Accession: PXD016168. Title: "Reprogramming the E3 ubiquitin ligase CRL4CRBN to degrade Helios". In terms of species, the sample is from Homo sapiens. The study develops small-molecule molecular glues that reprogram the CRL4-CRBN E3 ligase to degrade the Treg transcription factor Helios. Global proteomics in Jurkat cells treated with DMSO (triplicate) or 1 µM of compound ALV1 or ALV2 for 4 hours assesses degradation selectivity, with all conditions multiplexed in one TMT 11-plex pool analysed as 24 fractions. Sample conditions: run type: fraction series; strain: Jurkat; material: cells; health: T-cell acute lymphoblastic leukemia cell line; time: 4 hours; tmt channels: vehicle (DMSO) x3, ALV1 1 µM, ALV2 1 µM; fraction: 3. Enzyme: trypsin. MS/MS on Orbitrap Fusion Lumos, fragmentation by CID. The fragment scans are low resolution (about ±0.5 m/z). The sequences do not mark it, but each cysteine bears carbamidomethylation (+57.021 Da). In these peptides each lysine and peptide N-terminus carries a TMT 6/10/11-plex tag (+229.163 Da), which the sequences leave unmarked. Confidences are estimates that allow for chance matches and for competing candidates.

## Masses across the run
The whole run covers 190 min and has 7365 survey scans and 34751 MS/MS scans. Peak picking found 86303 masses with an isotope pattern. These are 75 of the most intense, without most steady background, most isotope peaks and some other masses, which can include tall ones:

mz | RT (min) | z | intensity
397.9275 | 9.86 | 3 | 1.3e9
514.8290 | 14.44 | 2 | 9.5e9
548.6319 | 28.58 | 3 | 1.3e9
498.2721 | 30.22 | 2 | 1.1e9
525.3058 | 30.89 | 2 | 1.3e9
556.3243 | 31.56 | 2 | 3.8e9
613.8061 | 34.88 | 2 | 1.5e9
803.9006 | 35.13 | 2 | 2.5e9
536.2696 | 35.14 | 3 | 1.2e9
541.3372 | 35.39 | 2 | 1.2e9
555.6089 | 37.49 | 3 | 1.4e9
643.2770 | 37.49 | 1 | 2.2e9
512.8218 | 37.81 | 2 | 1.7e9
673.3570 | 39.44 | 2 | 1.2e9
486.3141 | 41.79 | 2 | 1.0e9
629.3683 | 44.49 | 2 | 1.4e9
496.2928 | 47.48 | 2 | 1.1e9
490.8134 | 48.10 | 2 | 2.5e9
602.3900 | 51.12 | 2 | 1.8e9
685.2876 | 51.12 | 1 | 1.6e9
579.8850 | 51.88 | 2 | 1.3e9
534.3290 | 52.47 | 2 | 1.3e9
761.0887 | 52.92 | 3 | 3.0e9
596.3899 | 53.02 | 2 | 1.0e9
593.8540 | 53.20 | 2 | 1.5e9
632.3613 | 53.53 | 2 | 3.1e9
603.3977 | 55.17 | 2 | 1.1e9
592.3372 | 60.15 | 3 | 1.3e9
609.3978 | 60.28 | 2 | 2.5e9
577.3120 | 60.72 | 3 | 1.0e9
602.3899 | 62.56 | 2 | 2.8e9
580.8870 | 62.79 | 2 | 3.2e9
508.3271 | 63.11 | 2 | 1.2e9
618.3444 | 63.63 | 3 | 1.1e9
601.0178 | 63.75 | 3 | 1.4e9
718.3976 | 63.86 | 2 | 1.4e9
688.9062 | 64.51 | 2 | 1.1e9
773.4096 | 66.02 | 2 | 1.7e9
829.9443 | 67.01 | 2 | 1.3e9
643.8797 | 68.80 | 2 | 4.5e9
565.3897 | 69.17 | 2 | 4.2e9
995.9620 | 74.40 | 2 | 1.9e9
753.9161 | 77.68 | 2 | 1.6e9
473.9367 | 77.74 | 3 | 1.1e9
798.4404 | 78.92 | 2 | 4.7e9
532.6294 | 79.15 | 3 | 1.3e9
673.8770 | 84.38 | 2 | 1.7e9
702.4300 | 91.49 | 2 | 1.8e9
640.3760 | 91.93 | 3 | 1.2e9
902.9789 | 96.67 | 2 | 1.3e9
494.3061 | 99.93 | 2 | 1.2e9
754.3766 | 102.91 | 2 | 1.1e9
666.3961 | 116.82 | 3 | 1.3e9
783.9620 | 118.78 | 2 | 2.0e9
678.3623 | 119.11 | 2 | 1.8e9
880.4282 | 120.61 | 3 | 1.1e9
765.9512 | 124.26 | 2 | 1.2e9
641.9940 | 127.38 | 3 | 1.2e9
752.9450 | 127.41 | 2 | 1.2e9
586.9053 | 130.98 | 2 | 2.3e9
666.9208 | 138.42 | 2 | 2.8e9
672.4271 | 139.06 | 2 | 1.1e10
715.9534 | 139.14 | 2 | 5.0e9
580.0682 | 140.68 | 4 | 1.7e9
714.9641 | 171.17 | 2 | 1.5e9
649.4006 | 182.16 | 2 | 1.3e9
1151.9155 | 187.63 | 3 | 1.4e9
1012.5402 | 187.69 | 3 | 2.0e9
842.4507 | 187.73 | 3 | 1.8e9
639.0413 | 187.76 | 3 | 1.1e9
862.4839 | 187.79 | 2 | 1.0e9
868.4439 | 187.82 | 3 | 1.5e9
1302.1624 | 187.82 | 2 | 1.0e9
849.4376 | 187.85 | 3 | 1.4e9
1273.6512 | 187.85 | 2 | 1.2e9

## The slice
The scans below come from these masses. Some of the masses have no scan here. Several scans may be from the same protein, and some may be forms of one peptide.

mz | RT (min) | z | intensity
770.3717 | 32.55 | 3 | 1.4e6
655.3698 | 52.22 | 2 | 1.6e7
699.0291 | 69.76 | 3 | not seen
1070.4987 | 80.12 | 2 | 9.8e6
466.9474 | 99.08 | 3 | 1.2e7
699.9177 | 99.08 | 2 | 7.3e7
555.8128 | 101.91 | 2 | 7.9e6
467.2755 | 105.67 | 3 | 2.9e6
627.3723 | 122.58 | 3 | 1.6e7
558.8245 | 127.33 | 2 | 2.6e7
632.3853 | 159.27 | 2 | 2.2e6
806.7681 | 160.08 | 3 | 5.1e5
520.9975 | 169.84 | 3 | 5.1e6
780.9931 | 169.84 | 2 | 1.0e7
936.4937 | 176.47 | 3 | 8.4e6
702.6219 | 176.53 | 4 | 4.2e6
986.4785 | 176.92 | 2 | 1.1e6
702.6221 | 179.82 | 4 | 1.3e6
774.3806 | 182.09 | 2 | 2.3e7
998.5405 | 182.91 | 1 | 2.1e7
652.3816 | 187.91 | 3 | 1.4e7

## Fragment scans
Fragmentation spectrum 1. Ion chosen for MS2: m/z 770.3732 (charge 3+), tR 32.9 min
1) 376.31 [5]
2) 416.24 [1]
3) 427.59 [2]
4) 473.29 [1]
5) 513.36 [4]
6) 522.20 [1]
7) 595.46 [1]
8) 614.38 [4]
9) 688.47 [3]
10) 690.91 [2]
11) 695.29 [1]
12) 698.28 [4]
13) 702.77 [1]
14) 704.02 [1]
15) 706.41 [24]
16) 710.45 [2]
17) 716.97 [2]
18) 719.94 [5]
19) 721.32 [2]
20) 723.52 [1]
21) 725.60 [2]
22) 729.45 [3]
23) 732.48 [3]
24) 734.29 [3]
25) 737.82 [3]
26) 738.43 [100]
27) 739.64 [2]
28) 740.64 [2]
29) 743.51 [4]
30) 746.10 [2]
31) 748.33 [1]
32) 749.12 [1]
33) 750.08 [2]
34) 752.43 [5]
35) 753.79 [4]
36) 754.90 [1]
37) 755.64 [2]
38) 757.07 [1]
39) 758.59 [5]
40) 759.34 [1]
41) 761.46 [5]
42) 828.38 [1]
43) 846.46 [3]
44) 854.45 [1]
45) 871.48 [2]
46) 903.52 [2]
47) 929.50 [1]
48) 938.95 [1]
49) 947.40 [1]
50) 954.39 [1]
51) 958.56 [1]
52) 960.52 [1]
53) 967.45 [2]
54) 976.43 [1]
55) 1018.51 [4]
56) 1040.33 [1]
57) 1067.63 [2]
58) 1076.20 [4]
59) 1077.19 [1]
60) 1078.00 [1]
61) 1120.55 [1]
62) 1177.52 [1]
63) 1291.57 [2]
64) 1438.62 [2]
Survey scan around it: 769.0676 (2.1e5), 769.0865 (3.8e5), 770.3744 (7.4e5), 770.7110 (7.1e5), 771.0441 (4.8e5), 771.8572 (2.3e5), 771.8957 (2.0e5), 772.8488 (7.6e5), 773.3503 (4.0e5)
Fragment annotation:
y1 +K	376.31
y2 +H	513.36
y3 +T	614.38
y4 +E	743.51
y5 +Q	871.48
y6 +F	1018.51
y11(2+)	732.48
b4	688.47
b6 +SA	846.46
b8 +GG	960.52
b9 +C	1120.55
b10 +G	1177.52
b11 +N	1291.57
b12 +F	1438.62
b12(2+)	719.94
b16(2+)	967.45
Proposed peptide: WSGQSAGGCGNFQETHK, probability 0.99
Source protein: Calpain-7 (CAPN7, Q9Y6W3)

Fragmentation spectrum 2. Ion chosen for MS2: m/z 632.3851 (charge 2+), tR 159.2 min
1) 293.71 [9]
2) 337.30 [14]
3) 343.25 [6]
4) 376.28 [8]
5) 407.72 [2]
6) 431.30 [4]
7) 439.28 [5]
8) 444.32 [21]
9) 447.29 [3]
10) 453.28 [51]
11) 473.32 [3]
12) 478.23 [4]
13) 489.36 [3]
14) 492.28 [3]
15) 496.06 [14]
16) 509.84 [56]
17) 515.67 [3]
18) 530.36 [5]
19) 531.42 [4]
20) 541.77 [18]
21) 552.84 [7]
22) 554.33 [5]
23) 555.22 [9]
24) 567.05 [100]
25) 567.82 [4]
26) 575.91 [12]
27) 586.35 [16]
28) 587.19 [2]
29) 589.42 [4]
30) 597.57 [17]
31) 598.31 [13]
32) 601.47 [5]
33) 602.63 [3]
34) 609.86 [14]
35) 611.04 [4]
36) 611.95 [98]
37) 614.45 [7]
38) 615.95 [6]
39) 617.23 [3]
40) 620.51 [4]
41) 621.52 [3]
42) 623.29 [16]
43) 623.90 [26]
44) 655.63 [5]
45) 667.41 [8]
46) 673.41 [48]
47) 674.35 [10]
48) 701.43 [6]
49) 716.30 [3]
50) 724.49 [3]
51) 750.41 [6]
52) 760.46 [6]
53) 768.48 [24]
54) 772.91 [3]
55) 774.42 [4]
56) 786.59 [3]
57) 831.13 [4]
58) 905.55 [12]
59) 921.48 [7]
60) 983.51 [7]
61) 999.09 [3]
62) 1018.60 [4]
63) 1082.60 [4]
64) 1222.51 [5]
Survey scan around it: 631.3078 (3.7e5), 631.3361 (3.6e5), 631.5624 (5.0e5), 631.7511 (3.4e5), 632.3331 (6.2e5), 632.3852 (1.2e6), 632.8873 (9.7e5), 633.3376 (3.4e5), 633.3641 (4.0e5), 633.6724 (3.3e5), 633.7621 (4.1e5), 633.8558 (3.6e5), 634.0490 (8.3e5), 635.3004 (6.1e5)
Fragment annotation:
y8	921.48
b1 +L	343.25
b3 +PN	554.33
b4 +L	667.41
b5 +T	768.48
b6 +H	905.55
b6(2+)	453.28
b7 +L	1018.60
b7(2+)	509.84
b8(2+) +N	567.05
y4-H2O	478.23
b5-H2O	750.41
p-H2O(2+)	623.29
Proposed peptide: LPNLTHLNL, probability 0.99
Source protein: Acidic leucine-rich nuclear phosphoprotein 32 family member B (ANP32B, Q92688)

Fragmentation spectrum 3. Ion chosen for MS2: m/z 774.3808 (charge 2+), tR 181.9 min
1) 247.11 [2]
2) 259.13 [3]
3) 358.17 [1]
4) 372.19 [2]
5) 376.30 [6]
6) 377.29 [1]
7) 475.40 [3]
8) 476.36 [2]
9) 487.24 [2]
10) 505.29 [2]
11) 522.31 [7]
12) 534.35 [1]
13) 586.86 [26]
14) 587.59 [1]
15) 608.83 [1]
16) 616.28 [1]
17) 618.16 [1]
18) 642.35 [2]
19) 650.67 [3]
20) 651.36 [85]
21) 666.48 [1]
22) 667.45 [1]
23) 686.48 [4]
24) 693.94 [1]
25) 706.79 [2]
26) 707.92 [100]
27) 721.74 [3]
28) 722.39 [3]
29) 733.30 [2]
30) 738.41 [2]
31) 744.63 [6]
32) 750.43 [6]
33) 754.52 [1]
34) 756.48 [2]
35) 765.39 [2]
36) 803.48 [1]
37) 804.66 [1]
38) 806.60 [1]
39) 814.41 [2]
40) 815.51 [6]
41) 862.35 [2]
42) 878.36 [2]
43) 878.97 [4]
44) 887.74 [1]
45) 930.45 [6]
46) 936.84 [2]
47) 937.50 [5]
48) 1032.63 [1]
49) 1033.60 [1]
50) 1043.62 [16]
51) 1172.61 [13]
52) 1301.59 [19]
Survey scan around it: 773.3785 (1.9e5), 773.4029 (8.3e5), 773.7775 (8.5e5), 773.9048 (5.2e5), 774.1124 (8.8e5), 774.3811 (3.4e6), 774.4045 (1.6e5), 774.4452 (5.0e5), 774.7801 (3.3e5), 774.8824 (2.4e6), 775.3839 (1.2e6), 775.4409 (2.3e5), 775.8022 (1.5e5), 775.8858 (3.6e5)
Fragment annotation:
y3 +ELD	376.30
y6 +DLE	733.30
b4	686.48
b5 +E	815.51
b6 +D	930.45
b7 +L	1043.62
b8 +E	1172.61
b9 +E	1301.59
p-H2O(2+)	765.39
y3 iso1	377.29
Proposed peptide: DIDIEDLEELD, probability 0.99
Source protein: Eukaryotic translation initiation factor 3 subunit A (EIF3A, Q14152)

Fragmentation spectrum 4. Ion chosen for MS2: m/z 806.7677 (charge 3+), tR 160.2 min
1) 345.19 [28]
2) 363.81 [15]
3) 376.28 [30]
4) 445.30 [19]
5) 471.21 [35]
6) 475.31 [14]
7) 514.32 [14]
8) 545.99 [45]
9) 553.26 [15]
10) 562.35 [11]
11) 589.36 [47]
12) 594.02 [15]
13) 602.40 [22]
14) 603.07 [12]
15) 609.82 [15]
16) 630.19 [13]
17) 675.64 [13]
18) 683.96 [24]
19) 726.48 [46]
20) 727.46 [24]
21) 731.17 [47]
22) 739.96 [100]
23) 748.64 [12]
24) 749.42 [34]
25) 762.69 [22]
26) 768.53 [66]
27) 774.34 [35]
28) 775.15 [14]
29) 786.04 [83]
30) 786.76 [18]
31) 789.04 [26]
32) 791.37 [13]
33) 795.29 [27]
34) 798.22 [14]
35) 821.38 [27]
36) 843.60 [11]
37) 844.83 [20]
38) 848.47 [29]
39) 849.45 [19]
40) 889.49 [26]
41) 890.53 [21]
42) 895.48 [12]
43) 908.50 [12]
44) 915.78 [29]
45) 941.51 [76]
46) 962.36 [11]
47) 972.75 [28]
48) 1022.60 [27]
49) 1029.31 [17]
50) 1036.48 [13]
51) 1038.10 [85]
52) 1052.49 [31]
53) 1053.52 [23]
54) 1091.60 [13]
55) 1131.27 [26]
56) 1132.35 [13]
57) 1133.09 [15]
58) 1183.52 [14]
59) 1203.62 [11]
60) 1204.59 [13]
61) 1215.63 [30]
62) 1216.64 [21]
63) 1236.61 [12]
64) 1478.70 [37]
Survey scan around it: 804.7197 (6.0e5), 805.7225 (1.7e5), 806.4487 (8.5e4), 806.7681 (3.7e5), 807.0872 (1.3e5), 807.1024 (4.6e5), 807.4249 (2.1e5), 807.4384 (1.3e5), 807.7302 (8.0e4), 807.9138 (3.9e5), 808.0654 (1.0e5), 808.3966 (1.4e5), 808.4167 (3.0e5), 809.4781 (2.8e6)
Fragment annotation:
y1 +K	376.28
y2 +V	475.31
y3 +N	589.36
y4 +H	726.48
y4(2+)	363.81
y5 +Y	889.49
y5(2+)	445.30
y6 +Y	1052.49
y7 +Y	1215.63
y10(2+) +NQI	786.04
b1 +N[Deamidated]	345.19
b5	749.42
b6 +V	848.47
b7 +N	962.36
b8(2+) +Q	545.99
b9 +I	1203.62
b9(2+)	602.40
b10(2+) +Y	683.96
b13(2+) +YYH	915.78
b14(2+) +N	972.75
y4 iso1	727.46
b6 iso1	849.45
y6 iso1	1053.52
y7 iso1	1216.64
Proposed peptide: N[Deamidated]GFSLVNQIYYYHNVK, probability 0.80
Source protein: E3 ubiquitin-protein ligase UBR2 (UBR2, Q8IWV8), if the peptide is right

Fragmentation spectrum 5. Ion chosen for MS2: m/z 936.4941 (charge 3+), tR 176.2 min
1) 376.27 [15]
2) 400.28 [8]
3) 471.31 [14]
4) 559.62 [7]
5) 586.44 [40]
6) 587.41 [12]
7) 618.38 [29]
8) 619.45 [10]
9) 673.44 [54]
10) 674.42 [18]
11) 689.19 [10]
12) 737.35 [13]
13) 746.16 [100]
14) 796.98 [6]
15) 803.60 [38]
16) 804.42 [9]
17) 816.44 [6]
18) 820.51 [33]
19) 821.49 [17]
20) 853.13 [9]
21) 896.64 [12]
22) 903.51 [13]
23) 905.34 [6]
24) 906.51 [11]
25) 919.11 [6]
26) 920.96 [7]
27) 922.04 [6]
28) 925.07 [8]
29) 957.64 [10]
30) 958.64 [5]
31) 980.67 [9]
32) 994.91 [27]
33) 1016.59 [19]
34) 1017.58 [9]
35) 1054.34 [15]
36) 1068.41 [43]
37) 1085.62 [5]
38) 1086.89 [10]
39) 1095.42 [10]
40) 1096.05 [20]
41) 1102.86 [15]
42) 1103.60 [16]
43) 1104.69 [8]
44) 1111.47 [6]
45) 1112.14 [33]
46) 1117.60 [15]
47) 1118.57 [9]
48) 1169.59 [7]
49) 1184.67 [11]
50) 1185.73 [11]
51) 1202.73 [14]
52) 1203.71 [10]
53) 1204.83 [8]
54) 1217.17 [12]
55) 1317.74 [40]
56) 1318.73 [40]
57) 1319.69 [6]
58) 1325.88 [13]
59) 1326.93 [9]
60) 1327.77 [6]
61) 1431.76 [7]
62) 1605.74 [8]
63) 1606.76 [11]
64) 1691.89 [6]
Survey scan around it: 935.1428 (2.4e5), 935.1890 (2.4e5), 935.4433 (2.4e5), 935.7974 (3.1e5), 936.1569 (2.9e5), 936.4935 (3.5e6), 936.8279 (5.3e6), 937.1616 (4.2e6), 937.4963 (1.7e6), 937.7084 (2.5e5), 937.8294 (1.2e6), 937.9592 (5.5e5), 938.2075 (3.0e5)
Fragment annotation:
y1 +K	376.27
y3 +PL	586.44
y4 +S	673.44
y5 +F	820.51
y6 +H	957.64
y7 +C	1117.60
y7(2+)	559.62
y10(2+) +NCV	746.16
y11 +N[Deamidated]	1605.74
y11(2+)	803.60
y12(2+) +V	853.13
y13(2+) +S	896.64
y17(2+)	1096.05
b2 +GI	400.28
b3 +A	471.31
b4 +F	618.38
b6 +PT	816.44
b7 +S	903.51
b8 +I	1016.59
b9 +S	1103.60
b10 +V	1202.73
b11 +N[Deamidated]	1317.74
b12 +N	1431.76
b16(2+)	994.91
b17(2+) +F	1068.41
b18(2+) +S	1111.47
b9-H2O	1085.62
b10-H2O	1184.67
y10-NH3(2+) or y10-H2O(2+)	737.35
y3 iso1	587.41
b4 iso1	619.45
y4 iso1	674.42
y5 iso1	821.49
y6 iso1	958.64
b8 iso1	1017.58
b9 iso1	1104.69
y7 iso1	1118.57
b10-H2O iso1	1185.73
b10 iso1	1203.71
b11 iso1	1318.73
Proposed peptide: GIAFPTSISVN[Deamidated]NCVCHFSPLK, probability 0.85; GIAFPTSISVNN[Deamidated]CVCHFSPLK, probability 0.15
Too few site-determining ions to place the modification firmly.
Source protein: Proliferation-associated protein 2G4 (PA2G4, Q9UQ80)

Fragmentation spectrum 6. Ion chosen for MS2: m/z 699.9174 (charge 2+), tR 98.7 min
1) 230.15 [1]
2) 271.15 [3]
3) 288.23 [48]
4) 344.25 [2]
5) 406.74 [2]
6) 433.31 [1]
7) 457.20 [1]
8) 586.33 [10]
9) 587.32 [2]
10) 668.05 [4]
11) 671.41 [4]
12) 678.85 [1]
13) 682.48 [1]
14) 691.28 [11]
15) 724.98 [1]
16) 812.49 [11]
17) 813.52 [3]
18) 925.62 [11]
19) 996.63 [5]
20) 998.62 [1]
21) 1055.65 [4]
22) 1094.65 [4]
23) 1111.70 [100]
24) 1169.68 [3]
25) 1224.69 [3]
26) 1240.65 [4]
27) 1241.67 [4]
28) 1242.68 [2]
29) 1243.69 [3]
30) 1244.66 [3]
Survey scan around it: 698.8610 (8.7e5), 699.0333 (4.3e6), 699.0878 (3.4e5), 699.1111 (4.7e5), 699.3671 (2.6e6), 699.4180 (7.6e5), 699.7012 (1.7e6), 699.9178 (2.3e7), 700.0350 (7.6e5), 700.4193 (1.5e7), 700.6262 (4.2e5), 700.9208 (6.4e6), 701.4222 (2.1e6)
Fragment annotation:
y2 +LR	288.23
y9	998.62
y10 +G	1055.65
b1 +N	344.25
b4 +GGQ	586.33
b6 +IL	812.49
b7 +I	925.62
b8 +A	996.63
b9 +D	1111.70
b10 +L	1224.69
y2-NH3	271.15
b9-NH3	1094.65
a5	671.41
p-H2O(2+)	691.28
Proposed peptide: NGGQILIADLR, probability 0.99
Source protein: Protein SEC13 homolog (SEC13, P55735)

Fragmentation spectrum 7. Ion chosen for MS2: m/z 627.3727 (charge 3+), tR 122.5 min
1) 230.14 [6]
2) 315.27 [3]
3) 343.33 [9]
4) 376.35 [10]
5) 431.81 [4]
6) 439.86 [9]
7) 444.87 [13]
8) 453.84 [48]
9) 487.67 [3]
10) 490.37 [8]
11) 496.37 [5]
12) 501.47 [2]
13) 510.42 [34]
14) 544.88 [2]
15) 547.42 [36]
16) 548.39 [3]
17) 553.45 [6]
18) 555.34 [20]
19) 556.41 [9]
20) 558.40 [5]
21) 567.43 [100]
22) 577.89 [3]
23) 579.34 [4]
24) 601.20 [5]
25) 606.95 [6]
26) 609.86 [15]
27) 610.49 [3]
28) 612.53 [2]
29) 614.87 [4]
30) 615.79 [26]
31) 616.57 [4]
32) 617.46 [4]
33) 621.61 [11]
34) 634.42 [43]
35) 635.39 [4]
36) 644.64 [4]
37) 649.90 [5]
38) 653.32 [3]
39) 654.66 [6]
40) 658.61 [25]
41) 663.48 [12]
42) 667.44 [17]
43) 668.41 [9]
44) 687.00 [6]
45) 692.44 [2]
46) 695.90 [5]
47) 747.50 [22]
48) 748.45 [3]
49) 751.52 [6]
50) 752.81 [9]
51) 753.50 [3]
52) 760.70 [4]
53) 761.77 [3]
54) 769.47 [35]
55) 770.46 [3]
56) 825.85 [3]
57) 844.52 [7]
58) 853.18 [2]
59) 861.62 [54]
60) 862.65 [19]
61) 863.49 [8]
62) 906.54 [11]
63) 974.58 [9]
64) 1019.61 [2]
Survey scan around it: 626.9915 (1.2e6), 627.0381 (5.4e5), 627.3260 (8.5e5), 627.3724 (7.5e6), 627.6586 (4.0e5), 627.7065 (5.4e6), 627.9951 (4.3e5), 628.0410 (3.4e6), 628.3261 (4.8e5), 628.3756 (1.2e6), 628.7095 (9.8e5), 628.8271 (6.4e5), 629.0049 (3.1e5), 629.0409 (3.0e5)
Fragment annotation:
y1 +K	376.35
y2 +N	490.37
y3 +G	547.42
y4 +S	634.42
y5 +L	747.50
y6 +N	861.62
y7 +L	974.58
y9(2+) +TH	606.95
y10(2+) +L	663.48
b1 +L	343.33
b3 +PN[Deamidated]	555.34
b6 +LTH	906.54
b6(2+)	453.84
b7 +L	1019.61
b7(2+)	510.42
b8(2+) +N	567.43
b10(2+) +LS	667.44
b11(2+) +G	695.90
b12(2+) +N	752.81
y6-NH3	844.52
b5-H2O	751.52
b6-H2O(2+)	444.87
b10-H2O(2+)	658.61
a1	315.27
b5 or y12(2+)	769.47
p-H2O(3+)	621.61
y3 iso1	548.39
y4 iso1	635.39
y5 iso1	748.45
y6 iso1	862.65
Proposed peptide: LPN[Deamidated]LTHLNLSGNK, probability 0.98
Source protein: Acidic leucine-rich nuclear phosphoprotein 32 family member B (ANP32B, Q92688)

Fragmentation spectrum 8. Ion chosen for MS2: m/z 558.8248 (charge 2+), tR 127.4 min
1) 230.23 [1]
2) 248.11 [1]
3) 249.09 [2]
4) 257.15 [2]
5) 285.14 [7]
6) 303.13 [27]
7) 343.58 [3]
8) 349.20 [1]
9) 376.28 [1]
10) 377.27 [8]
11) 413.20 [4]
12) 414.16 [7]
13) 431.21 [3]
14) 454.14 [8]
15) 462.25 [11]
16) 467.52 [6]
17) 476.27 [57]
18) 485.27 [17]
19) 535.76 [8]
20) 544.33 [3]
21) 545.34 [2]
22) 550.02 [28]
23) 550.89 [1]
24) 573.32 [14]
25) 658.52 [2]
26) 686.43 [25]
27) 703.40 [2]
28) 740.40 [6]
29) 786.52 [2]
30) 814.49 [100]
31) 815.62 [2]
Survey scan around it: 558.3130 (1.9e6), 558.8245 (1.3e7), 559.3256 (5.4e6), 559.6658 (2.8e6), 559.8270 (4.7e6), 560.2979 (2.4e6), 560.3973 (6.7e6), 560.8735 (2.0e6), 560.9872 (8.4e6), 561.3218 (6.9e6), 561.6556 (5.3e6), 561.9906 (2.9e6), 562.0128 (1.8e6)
Fragment annotation:
y2 +HF	303.13
y3 +Q	431.21
y4 +I	544.33
y6 +PV	740.40
b1 +F	377.27
b3 +PV	573.32
b4 +I	686.43
b5 +Q	814.49
b6(2+) +H	476.27
y2-H2O	285.14
y3-H2O	413.20
y3-NH3	414.16
a1	349.20
p-H2O(2+)	550.02
b5 iso1	815.62
Proposed peptide: FPVIQHF, probability 0.99
Source protein: Serine/threonine-protein phosphatase 2A activator (PTPA, Q15257)

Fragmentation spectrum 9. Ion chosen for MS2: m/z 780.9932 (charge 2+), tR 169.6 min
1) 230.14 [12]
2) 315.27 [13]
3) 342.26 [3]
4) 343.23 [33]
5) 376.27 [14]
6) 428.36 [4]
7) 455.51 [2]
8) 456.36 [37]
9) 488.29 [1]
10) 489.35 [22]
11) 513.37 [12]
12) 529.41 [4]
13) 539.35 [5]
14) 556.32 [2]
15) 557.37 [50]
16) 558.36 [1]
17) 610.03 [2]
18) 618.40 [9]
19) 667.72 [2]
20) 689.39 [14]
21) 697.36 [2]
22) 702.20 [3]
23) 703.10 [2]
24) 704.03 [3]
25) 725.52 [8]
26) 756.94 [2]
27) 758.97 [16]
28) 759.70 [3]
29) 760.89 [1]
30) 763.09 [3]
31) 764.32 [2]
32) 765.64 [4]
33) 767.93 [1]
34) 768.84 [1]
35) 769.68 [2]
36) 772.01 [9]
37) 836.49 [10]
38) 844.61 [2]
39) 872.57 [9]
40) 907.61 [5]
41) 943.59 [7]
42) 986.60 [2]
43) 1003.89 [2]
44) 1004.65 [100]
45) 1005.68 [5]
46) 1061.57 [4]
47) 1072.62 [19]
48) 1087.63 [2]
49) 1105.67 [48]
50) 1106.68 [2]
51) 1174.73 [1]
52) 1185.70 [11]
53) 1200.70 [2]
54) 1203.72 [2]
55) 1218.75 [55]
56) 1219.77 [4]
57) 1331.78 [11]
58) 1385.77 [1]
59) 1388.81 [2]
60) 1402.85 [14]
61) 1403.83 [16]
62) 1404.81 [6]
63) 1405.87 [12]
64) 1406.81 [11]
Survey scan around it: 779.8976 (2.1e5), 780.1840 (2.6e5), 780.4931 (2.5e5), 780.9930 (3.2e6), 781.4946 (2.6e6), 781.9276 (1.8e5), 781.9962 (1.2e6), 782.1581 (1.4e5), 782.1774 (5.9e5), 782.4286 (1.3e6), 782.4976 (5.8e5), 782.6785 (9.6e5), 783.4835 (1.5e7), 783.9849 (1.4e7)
Fragment annotation:
y1 +K	376.27
y2 +L	489.35
y3 +E	618.40
y4 +A	689.39
y5 +F	836.49
y6 +A	907.61
y7 +P	1004.65
y8 +T	1105.67
y9 +I	1218.75
b1 +I	343.23
b2 +I	456.36
b3 +T	557.37
b5 +PA	725.52
b6 +F	872.57
b7 +A	943.59
b8 +E	1072.62
b9 +L	1185.70
y7-H2O	986.60
y8-H2O	1087.63
y9-H2O	1200.70
b3-H2O	539.35
a1	315.27
a2	428.36
a3	529.41
p-H2O(2+)	772.01
b3 iso1	558.36
y7 iso1	1005.68
y8 iso1	1106.68
y9 iso1	1219.77
Proposed peptide: IITPAFAELK, probability 0.99
Source protein: Serine/threonine-protein kinase 26 (STK26, Q9P289)

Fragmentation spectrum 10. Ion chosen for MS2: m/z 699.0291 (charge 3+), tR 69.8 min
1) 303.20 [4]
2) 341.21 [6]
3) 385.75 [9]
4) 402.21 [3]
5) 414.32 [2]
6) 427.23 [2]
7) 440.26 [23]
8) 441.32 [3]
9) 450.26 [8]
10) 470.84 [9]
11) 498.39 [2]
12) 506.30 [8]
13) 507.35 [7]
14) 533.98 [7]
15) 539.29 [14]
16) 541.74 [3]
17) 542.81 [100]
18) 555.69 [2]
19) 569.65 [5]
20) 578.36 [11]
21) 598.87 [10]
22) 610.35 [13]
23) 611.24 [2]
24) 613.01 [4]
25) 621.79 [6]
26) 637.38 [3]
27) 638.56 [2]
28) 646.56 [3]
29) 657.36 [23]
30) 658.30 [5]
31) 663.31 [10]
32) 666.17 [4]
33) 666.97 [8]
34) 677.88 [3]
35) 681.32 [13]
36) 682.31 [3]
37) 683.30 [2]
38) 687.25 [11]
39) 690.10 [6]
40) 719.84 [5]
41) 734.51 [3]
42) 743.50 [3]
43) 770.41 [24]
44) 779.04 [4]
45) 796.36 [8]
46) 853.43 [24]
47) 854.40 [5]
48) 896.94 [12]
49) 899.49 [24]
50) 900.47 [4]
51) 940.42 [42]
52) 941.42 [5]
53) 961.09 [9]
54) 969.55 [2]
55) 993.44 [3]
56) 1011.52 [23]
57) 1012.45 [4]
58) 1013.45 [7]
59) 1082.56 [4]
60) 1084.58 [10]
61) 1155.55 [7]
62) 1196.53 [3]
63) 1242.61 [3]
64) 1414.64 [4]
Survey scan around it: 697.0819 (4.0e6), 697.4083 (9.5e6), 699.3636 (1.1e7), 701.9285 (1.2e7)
Fragment annotation:
y2 +QR	303.20
y3 +H	440.26
y4 +V	539.29
y5 +A	610.35
y6 +A	681.32
y6(2+)	341.21
y7 +D	796.36
y8 +G	853.43
y8(2+)	427.23
y9 +S	940.42
y9(2+)	470.84
y10 +A	1011.52
y10(2+)	506.30
y11 +A	1082.56
y11(2+)	541.74
y12 +N	1196.53
y12(2+)	598.87
y14(2+) +LE	719.84
b2 +AL	414.32
b4 +QD	657.36
b5 +L	770.41
b5(2+)	385.75
b6 +E	899.49
b6(2+)	450.26
b7 +N	1013.45
b8 +A	1084.58
b8(2+)	542.81
b9 +A	1155.55
b9(2+)	578.36
b10 +S	1242.61
b10(2+)	621.79
b12 +GD	1414.64
b13(2+) +A	743.50
b14(2+) +A	779.04
b16(2+) +VH	896.94
b17(2+) +Q	961.09
y10-H2O	993.44
y13(2+) or y6-H2O	663.31
y3 iso1	441.32
y5 iso1	611.24
b4 iso1	658.30
y6 iso1	682.31
y8 iso1	854.40
b6 iso1	900.47
y9 iso1	941.42
y10 iso1	1012.45
Proposed peptide: ALQDLENAASGDAAVHQR, probability 0.99
Source protein: Regulation of nuclear pre-mRNA domain-containing protein 1A (RPRD1A, Q96P16)

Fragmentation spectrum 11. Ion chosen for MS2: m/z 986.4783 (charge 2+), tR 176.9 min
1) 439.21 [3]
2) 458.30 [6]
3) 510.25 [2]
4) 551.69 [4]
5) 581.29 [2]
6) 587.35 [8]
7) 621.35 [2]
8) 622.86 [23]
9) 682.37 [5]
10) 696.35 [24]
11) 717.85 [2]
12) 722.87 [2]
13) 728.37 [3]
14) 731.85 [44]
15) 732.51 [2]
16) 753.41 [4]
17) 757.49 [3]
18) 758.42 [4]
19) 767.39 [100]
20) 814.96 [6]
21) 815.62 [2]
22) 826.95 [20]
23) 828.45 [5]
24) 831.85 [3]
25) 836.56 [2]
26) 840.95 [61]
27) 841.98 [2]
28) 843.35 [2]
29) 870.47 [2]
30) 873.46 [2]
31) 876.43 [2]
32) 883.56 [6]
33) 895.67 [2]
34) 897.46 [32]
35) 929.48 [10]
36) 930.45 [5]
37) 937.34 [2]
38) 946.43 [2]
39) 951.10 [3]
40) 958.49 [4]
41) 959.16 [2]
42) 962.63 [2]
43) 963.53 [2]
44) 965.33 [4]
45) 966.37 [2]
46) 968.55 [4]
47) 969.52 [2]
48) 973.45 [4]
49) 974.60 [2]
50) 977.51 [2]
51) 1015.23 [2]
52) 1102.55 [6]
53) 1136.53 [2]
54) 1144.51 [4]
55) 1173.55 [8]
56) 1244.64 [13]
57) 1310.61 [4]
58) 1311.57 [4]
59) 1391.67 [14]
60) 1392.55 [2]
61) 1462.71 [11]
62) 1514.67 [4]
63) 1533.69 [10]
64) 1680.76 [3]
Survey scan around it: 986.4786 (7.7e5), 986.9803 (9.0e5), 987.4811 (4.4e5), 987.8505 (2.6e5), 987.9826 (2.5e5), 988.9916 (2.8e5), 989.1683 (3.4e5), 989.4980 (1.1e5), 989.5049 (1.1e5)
Fragment annotation:
y3 +FLC	439.21
y4 +A	510.25
y5 +A	581.29
y6 +F	728.37
y10	1136.53
y14	1514.67
b2 +ID	458.30
b3 +Y	621.35
b6 +GTG	836.56
b7 +H	973.45
b8 +E	1102.55
b9 +A	1173.55
b10 +A	1244.64
b10(2+)	622.86
b11 +F	1391.67
b11(2+)	696.35
b12 +A	1462.71
b12(2+)	731.85
b13 +A	1533.69
b13(2+)	767.39
b14 +F	1680.76
b14(2+)	840.95
b15(2+) +L	897.46
p-H2O(2+)	977.51
b7 iso1	974.60
b11 iso1	1392.55
Proposed peptide: IDYGTGHEAAFAAFLC, probability 0.99
Source protein: Serine/threonine-protein phosphatase 2A activator (PTPA, Q15257)

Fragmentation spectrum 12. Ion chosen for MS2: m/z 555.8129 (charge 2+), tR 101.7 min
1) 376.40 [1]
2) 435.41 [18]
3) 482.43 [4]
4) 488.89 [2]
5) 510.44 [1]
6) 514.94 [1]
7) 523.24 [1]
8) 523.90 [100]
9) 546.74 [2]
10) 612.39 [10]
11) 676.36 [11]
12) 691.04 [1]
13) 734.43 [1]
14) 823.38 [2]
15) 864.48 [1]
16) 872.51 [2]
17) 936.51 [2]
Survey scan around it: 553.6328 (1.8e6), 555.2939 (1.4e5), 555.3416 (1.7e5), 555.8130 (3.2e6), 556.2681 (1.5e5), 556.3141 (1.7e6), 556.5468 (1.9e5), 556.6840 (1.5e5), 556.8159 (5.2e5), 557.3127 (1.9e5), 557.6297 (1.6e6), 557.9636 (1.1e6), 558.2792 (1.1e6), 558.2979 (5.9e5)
Fragment annotation:
y3 +FLR	435.41
b4	676.36
b5 +F	823.38
b6 +L	936.51
p-H2O(2+)	546.74
Proposed peptide: M[Oxidation]LADFLR, probability 0.90; M[Oxidation]IADFLR, probability 0.10
The I/L forms fit the peaks equally well.
Source protein: Regulation of nuclear pre-mRNA domain-containing protein 1A (RPRD1A, Q96P16) (or a close relative)

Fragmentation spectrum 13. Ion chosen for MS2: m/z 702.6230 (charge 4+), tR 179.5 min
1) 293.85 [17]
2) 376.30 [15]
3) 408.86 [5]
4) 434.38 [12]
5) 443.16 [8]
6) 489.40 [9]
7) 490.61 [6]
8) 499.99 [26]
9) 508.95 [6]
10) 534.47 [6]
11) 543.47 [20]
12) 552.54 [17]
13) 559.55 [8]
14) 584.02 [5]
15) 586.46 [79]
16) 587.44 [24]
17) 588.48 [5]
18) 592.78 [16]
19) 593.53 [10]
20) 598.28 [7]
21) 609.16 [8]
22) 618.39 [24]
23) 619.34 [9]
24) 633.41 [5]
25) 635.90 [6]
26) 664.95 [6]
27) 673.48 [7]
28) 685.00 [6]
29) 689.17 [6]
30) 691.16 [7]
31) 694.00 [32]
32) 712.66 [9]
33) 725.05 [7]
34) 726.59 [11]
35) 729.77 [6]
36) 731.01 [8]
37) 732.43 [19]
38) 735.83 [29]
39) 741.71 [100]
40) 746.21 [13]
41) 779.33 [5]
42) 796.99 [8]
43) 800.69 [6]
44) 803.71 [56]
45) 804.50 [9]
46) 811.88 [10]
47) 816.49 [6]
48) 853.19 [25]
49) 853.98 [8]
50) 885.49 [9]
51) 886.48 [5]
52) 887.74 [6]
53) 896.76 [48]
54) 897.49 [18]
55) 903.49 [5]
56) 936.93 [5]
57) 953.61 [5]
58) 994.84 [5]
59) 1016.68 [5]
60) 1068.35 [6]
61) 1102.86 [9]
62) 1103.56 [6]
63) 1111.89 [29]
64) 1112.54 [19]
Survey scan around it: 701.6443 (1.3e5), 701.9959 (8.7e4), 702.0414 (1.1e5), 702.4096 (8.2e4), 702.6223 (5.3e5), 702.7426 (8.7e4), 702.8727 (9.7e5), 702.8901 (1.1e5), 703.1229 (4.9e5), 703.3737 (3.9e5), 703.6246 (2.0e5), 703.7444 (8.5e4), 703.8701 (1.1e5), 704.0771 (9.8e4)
The same neutral mass as scan 5, at another charge, but 3 min later. A modification may sit on another residue here, which would move the fragments between the two sites. Recurring here: scan 5's b18(2+), y1, y3, y4, y7(2+), y10(2+), y12(2+) and y13(2+).
Fragment annotation:
y1 +K	376.30
y2 +L	489.40
y3 +P	586.46
y3(2+)	293.85
y4 +S	673.48
y7(2+) +CHF	559.55
y10(2+) +N[Deamidated]CV	746.21
y12(2+) +VN	853.19
y13(2+) +S	896.76
y17(3+)	731.01
b4	618.39
b6 +PT	816.49
b7 +S	903.49
b8 +I	1016.68
b9 +S	1103.56
b9(2+)	552.54
b18(2+)	1111.89
b7-H2O	885.49
y11(2+) or y19(3+)	803.71
y3 iso1	587.44
b4 iso1	619.34
b7-H2O iso1	886.48
Proposed peptide: GIAFPTSISVNN[Deamidated]CVCHFSPLK, probability 0.55; GIAFPTSISVN[Deamidated]NCVCHFSPLK, probability 0.35
Too few site-determining ions to place the modification firmly.
Source protein: Proliferation-associated protein 2G4 (PA2G4, Q9UQ80)

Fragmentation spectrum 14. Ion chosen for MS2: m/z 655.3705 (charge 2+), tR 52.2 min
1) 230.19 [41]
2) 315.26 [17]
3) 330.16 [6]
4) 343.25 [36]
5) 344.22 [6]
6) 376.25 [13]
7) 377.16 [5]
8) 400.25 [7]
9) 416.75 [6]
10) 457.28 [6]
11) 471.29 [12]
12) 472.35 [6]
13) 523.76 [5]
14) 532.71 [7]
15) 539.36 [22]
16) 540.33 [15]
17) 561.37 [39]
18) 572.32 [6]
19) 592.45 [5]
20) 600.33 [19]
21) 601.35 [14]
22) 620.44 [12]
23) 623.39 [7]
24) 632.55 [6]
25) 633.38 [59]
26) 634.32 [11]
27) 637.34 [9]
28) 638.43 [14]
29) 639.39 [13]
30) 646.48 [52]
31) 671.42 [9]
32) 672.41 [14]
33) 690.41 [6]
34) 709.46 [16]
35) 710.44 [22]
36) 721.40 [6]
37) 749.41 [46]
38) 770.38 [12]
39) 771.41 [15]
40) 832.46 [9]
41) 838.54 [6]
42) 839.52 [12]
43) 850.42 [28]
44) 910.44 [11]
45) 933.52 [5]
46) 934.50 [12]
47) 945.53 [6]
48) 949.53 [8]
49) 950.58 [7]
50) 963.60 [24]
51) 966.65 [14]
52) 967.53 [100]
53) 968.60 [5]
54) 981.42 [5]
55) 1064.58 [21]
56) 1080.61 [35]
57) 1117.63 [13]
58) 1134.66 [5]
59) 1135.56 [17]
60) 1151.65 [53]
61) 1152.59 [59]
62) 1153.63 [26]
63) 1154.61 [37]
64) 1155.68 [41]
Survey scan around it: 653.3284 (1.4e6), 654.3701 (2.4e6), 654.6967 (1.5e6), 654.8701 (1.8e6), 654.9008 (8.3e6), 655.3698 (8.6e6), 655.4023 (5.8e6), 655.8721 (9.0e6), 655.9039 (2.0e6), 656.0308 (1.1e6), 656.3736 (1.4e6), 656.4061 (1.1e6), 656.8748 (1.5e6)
Fragment annotation:
y5	561.37
y6 +E	690.41
y8 +GY	910.44
y9 +G	967.53
b1 +L	343.25
b2 +G	400.25
b3 +G	457.28
b4 +Y	620.44
b5 +E	749.41
b6 +T	850.42
b7 +I	963.60
b8 +T	1064.58
b9 +A	1135.56
y3-NH3	330.16
y6-H2O	672.41
y9-H2O	949.53
b6-H2O	832.46
b7-H2O	945.53
b9-H2O	1117.63
a1	315.26
a4	592.45
a5	721.40
p-H2O(2+)	646.48
y9 iso1	968.60
Proposed peptide: LGGYETITAR, probability 0.99
Source protein: AT-rich interactive domain-containing protein 5B (ARID5B, Q14865)

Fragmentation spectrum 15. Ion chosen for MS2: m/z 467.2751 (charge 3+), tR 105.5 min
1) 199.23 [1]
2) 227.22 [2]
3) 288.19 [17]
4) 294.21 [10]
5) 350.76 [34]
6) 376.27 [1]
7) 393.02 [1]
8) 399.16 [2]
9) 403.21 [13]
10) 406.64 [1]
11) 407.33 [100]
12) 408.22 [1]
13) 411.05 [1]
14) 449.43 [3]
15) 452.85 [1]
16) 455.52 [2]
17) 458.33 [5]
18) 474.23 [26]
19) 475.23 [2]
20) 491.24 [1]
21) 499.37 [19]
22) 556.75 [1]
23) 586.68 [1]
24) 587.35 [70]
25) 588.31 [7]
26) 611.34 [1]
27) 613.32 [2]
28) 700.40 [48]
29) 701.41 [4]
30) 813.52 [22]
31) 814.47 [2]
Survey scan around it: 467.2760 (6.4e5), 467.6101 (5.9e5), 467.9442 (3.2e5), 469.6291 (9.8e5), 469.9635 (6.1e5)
Fragment annotation:
y2 +LR	288.19
y3 +D	403.21
y4 +A	474.23
y5 +I	587.35
y5(2+)	294.21
b3 +NGG	458.33
b8(2+)	499.37
y6(2+) or b5(2+)	350.76
y7(2+) or b6(2+)	407.33
y6 or b5	700.40
y7 or b6	813.52
y4 iso1	475.23
y5 iso1	588.31
Proposed peptide: NGGQ[Deamidated]ILIADLR, probability 0.25; N[Deamidated]GGQILIADLR, probability 0.15
Too few site-determining ions to place the modification firmly.
Source protein: Protein SEC13 homolog (SEC13, P55735), if the peptide is right

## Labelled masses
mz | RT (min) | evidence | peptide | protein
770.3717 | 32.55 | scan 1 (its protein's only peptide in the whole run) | WSGQSAGGCGNFQETHK | CAPN7 (rests on one peptide)
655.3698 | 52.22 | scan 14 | LGGYETITAR | ARID5B
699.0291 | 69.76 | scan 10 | ALQDLENAASGDAAVHQR | RPRD1A
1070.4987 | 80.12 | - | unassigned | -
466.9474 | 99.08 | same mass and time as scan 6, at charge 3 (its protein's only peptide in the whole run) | NGGQILIADLR | SEC13 (rests on one peptide)
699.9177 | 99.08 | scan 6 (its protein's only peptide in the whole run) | NGGQILIADLR | SEC13 (rests on one peptide)
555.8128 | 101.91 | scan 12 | M[Oxidation]LADFLR | RPRD1A (or a close relative)
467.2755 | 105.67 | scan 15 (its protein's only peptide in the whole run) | NGGQ[Deamidated]ILIADLR (only a guess) | SEC13, if the peptide is right (rests on one peptide)
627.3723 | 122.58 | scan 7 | LPN[Deamidated]LTHLNLSGNK | ANP32B
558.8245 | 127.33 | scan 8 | FPVIQHF | PTPA
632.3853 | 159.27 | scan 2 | LPNLTHLNL | ANP32B
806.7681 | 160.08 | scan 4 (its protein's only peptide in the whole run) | N[Deamidated]GFSLVNQIYYYHNVK (uncertain) | UBR2, if the peptide is right (rests on one peptide)
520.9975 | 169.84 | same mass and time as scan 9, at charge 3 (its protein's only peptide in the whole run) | IITPAFAELK | STK26 (rests on one peptide)
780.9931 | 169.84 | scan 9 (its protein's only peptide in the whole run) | IITPAFAELK | STK26 (rests on one peptide)
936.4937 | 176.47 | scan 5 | GIAFPTSISVN[Deamidated]NCVCHFSPLK (site uncertain) | PA2G4
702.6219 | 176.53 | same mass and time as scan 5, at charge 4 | GIAFPTSISVN[Deamidated]NCVCHFSPLK (site uncertain) | PA2G4
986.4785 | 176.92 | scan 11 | IDYGTGHEAAFAAFLC | PTPA
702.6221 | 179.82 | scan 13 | GIAFPTSISVNN[Deamidated]CVCHFSPLK (site uncertain) | PA2G4
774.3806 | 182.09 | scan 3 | DIDIEDLEELD | EIF3A
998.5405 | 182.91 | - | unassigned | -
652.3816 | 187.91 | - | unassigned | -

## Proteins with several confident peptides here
- Scans 2 and 7: 2 peptides of Acidic leucine-rich nuclear phosphoprotein 32 family member B (ANP32B, Q92688). These scans cover residues 87-99 of its 251 residues.
- Scans 8 and 11: 2 peptides of Serine/threonine-protein phosphatase 2A activator (PTPA, Q15257). These scans cover residues 184-199 and 338-344 of its 358 residues.
- Scans 10 and 12: 2 peptides of Regulation of nuclear pre-mRNA domain-containing protein 1A (RPRD1A, Q96P16). These scans cover residues 169-186 and 243-249 of its 312 residues. 1 of the peptides could also come from a close relative.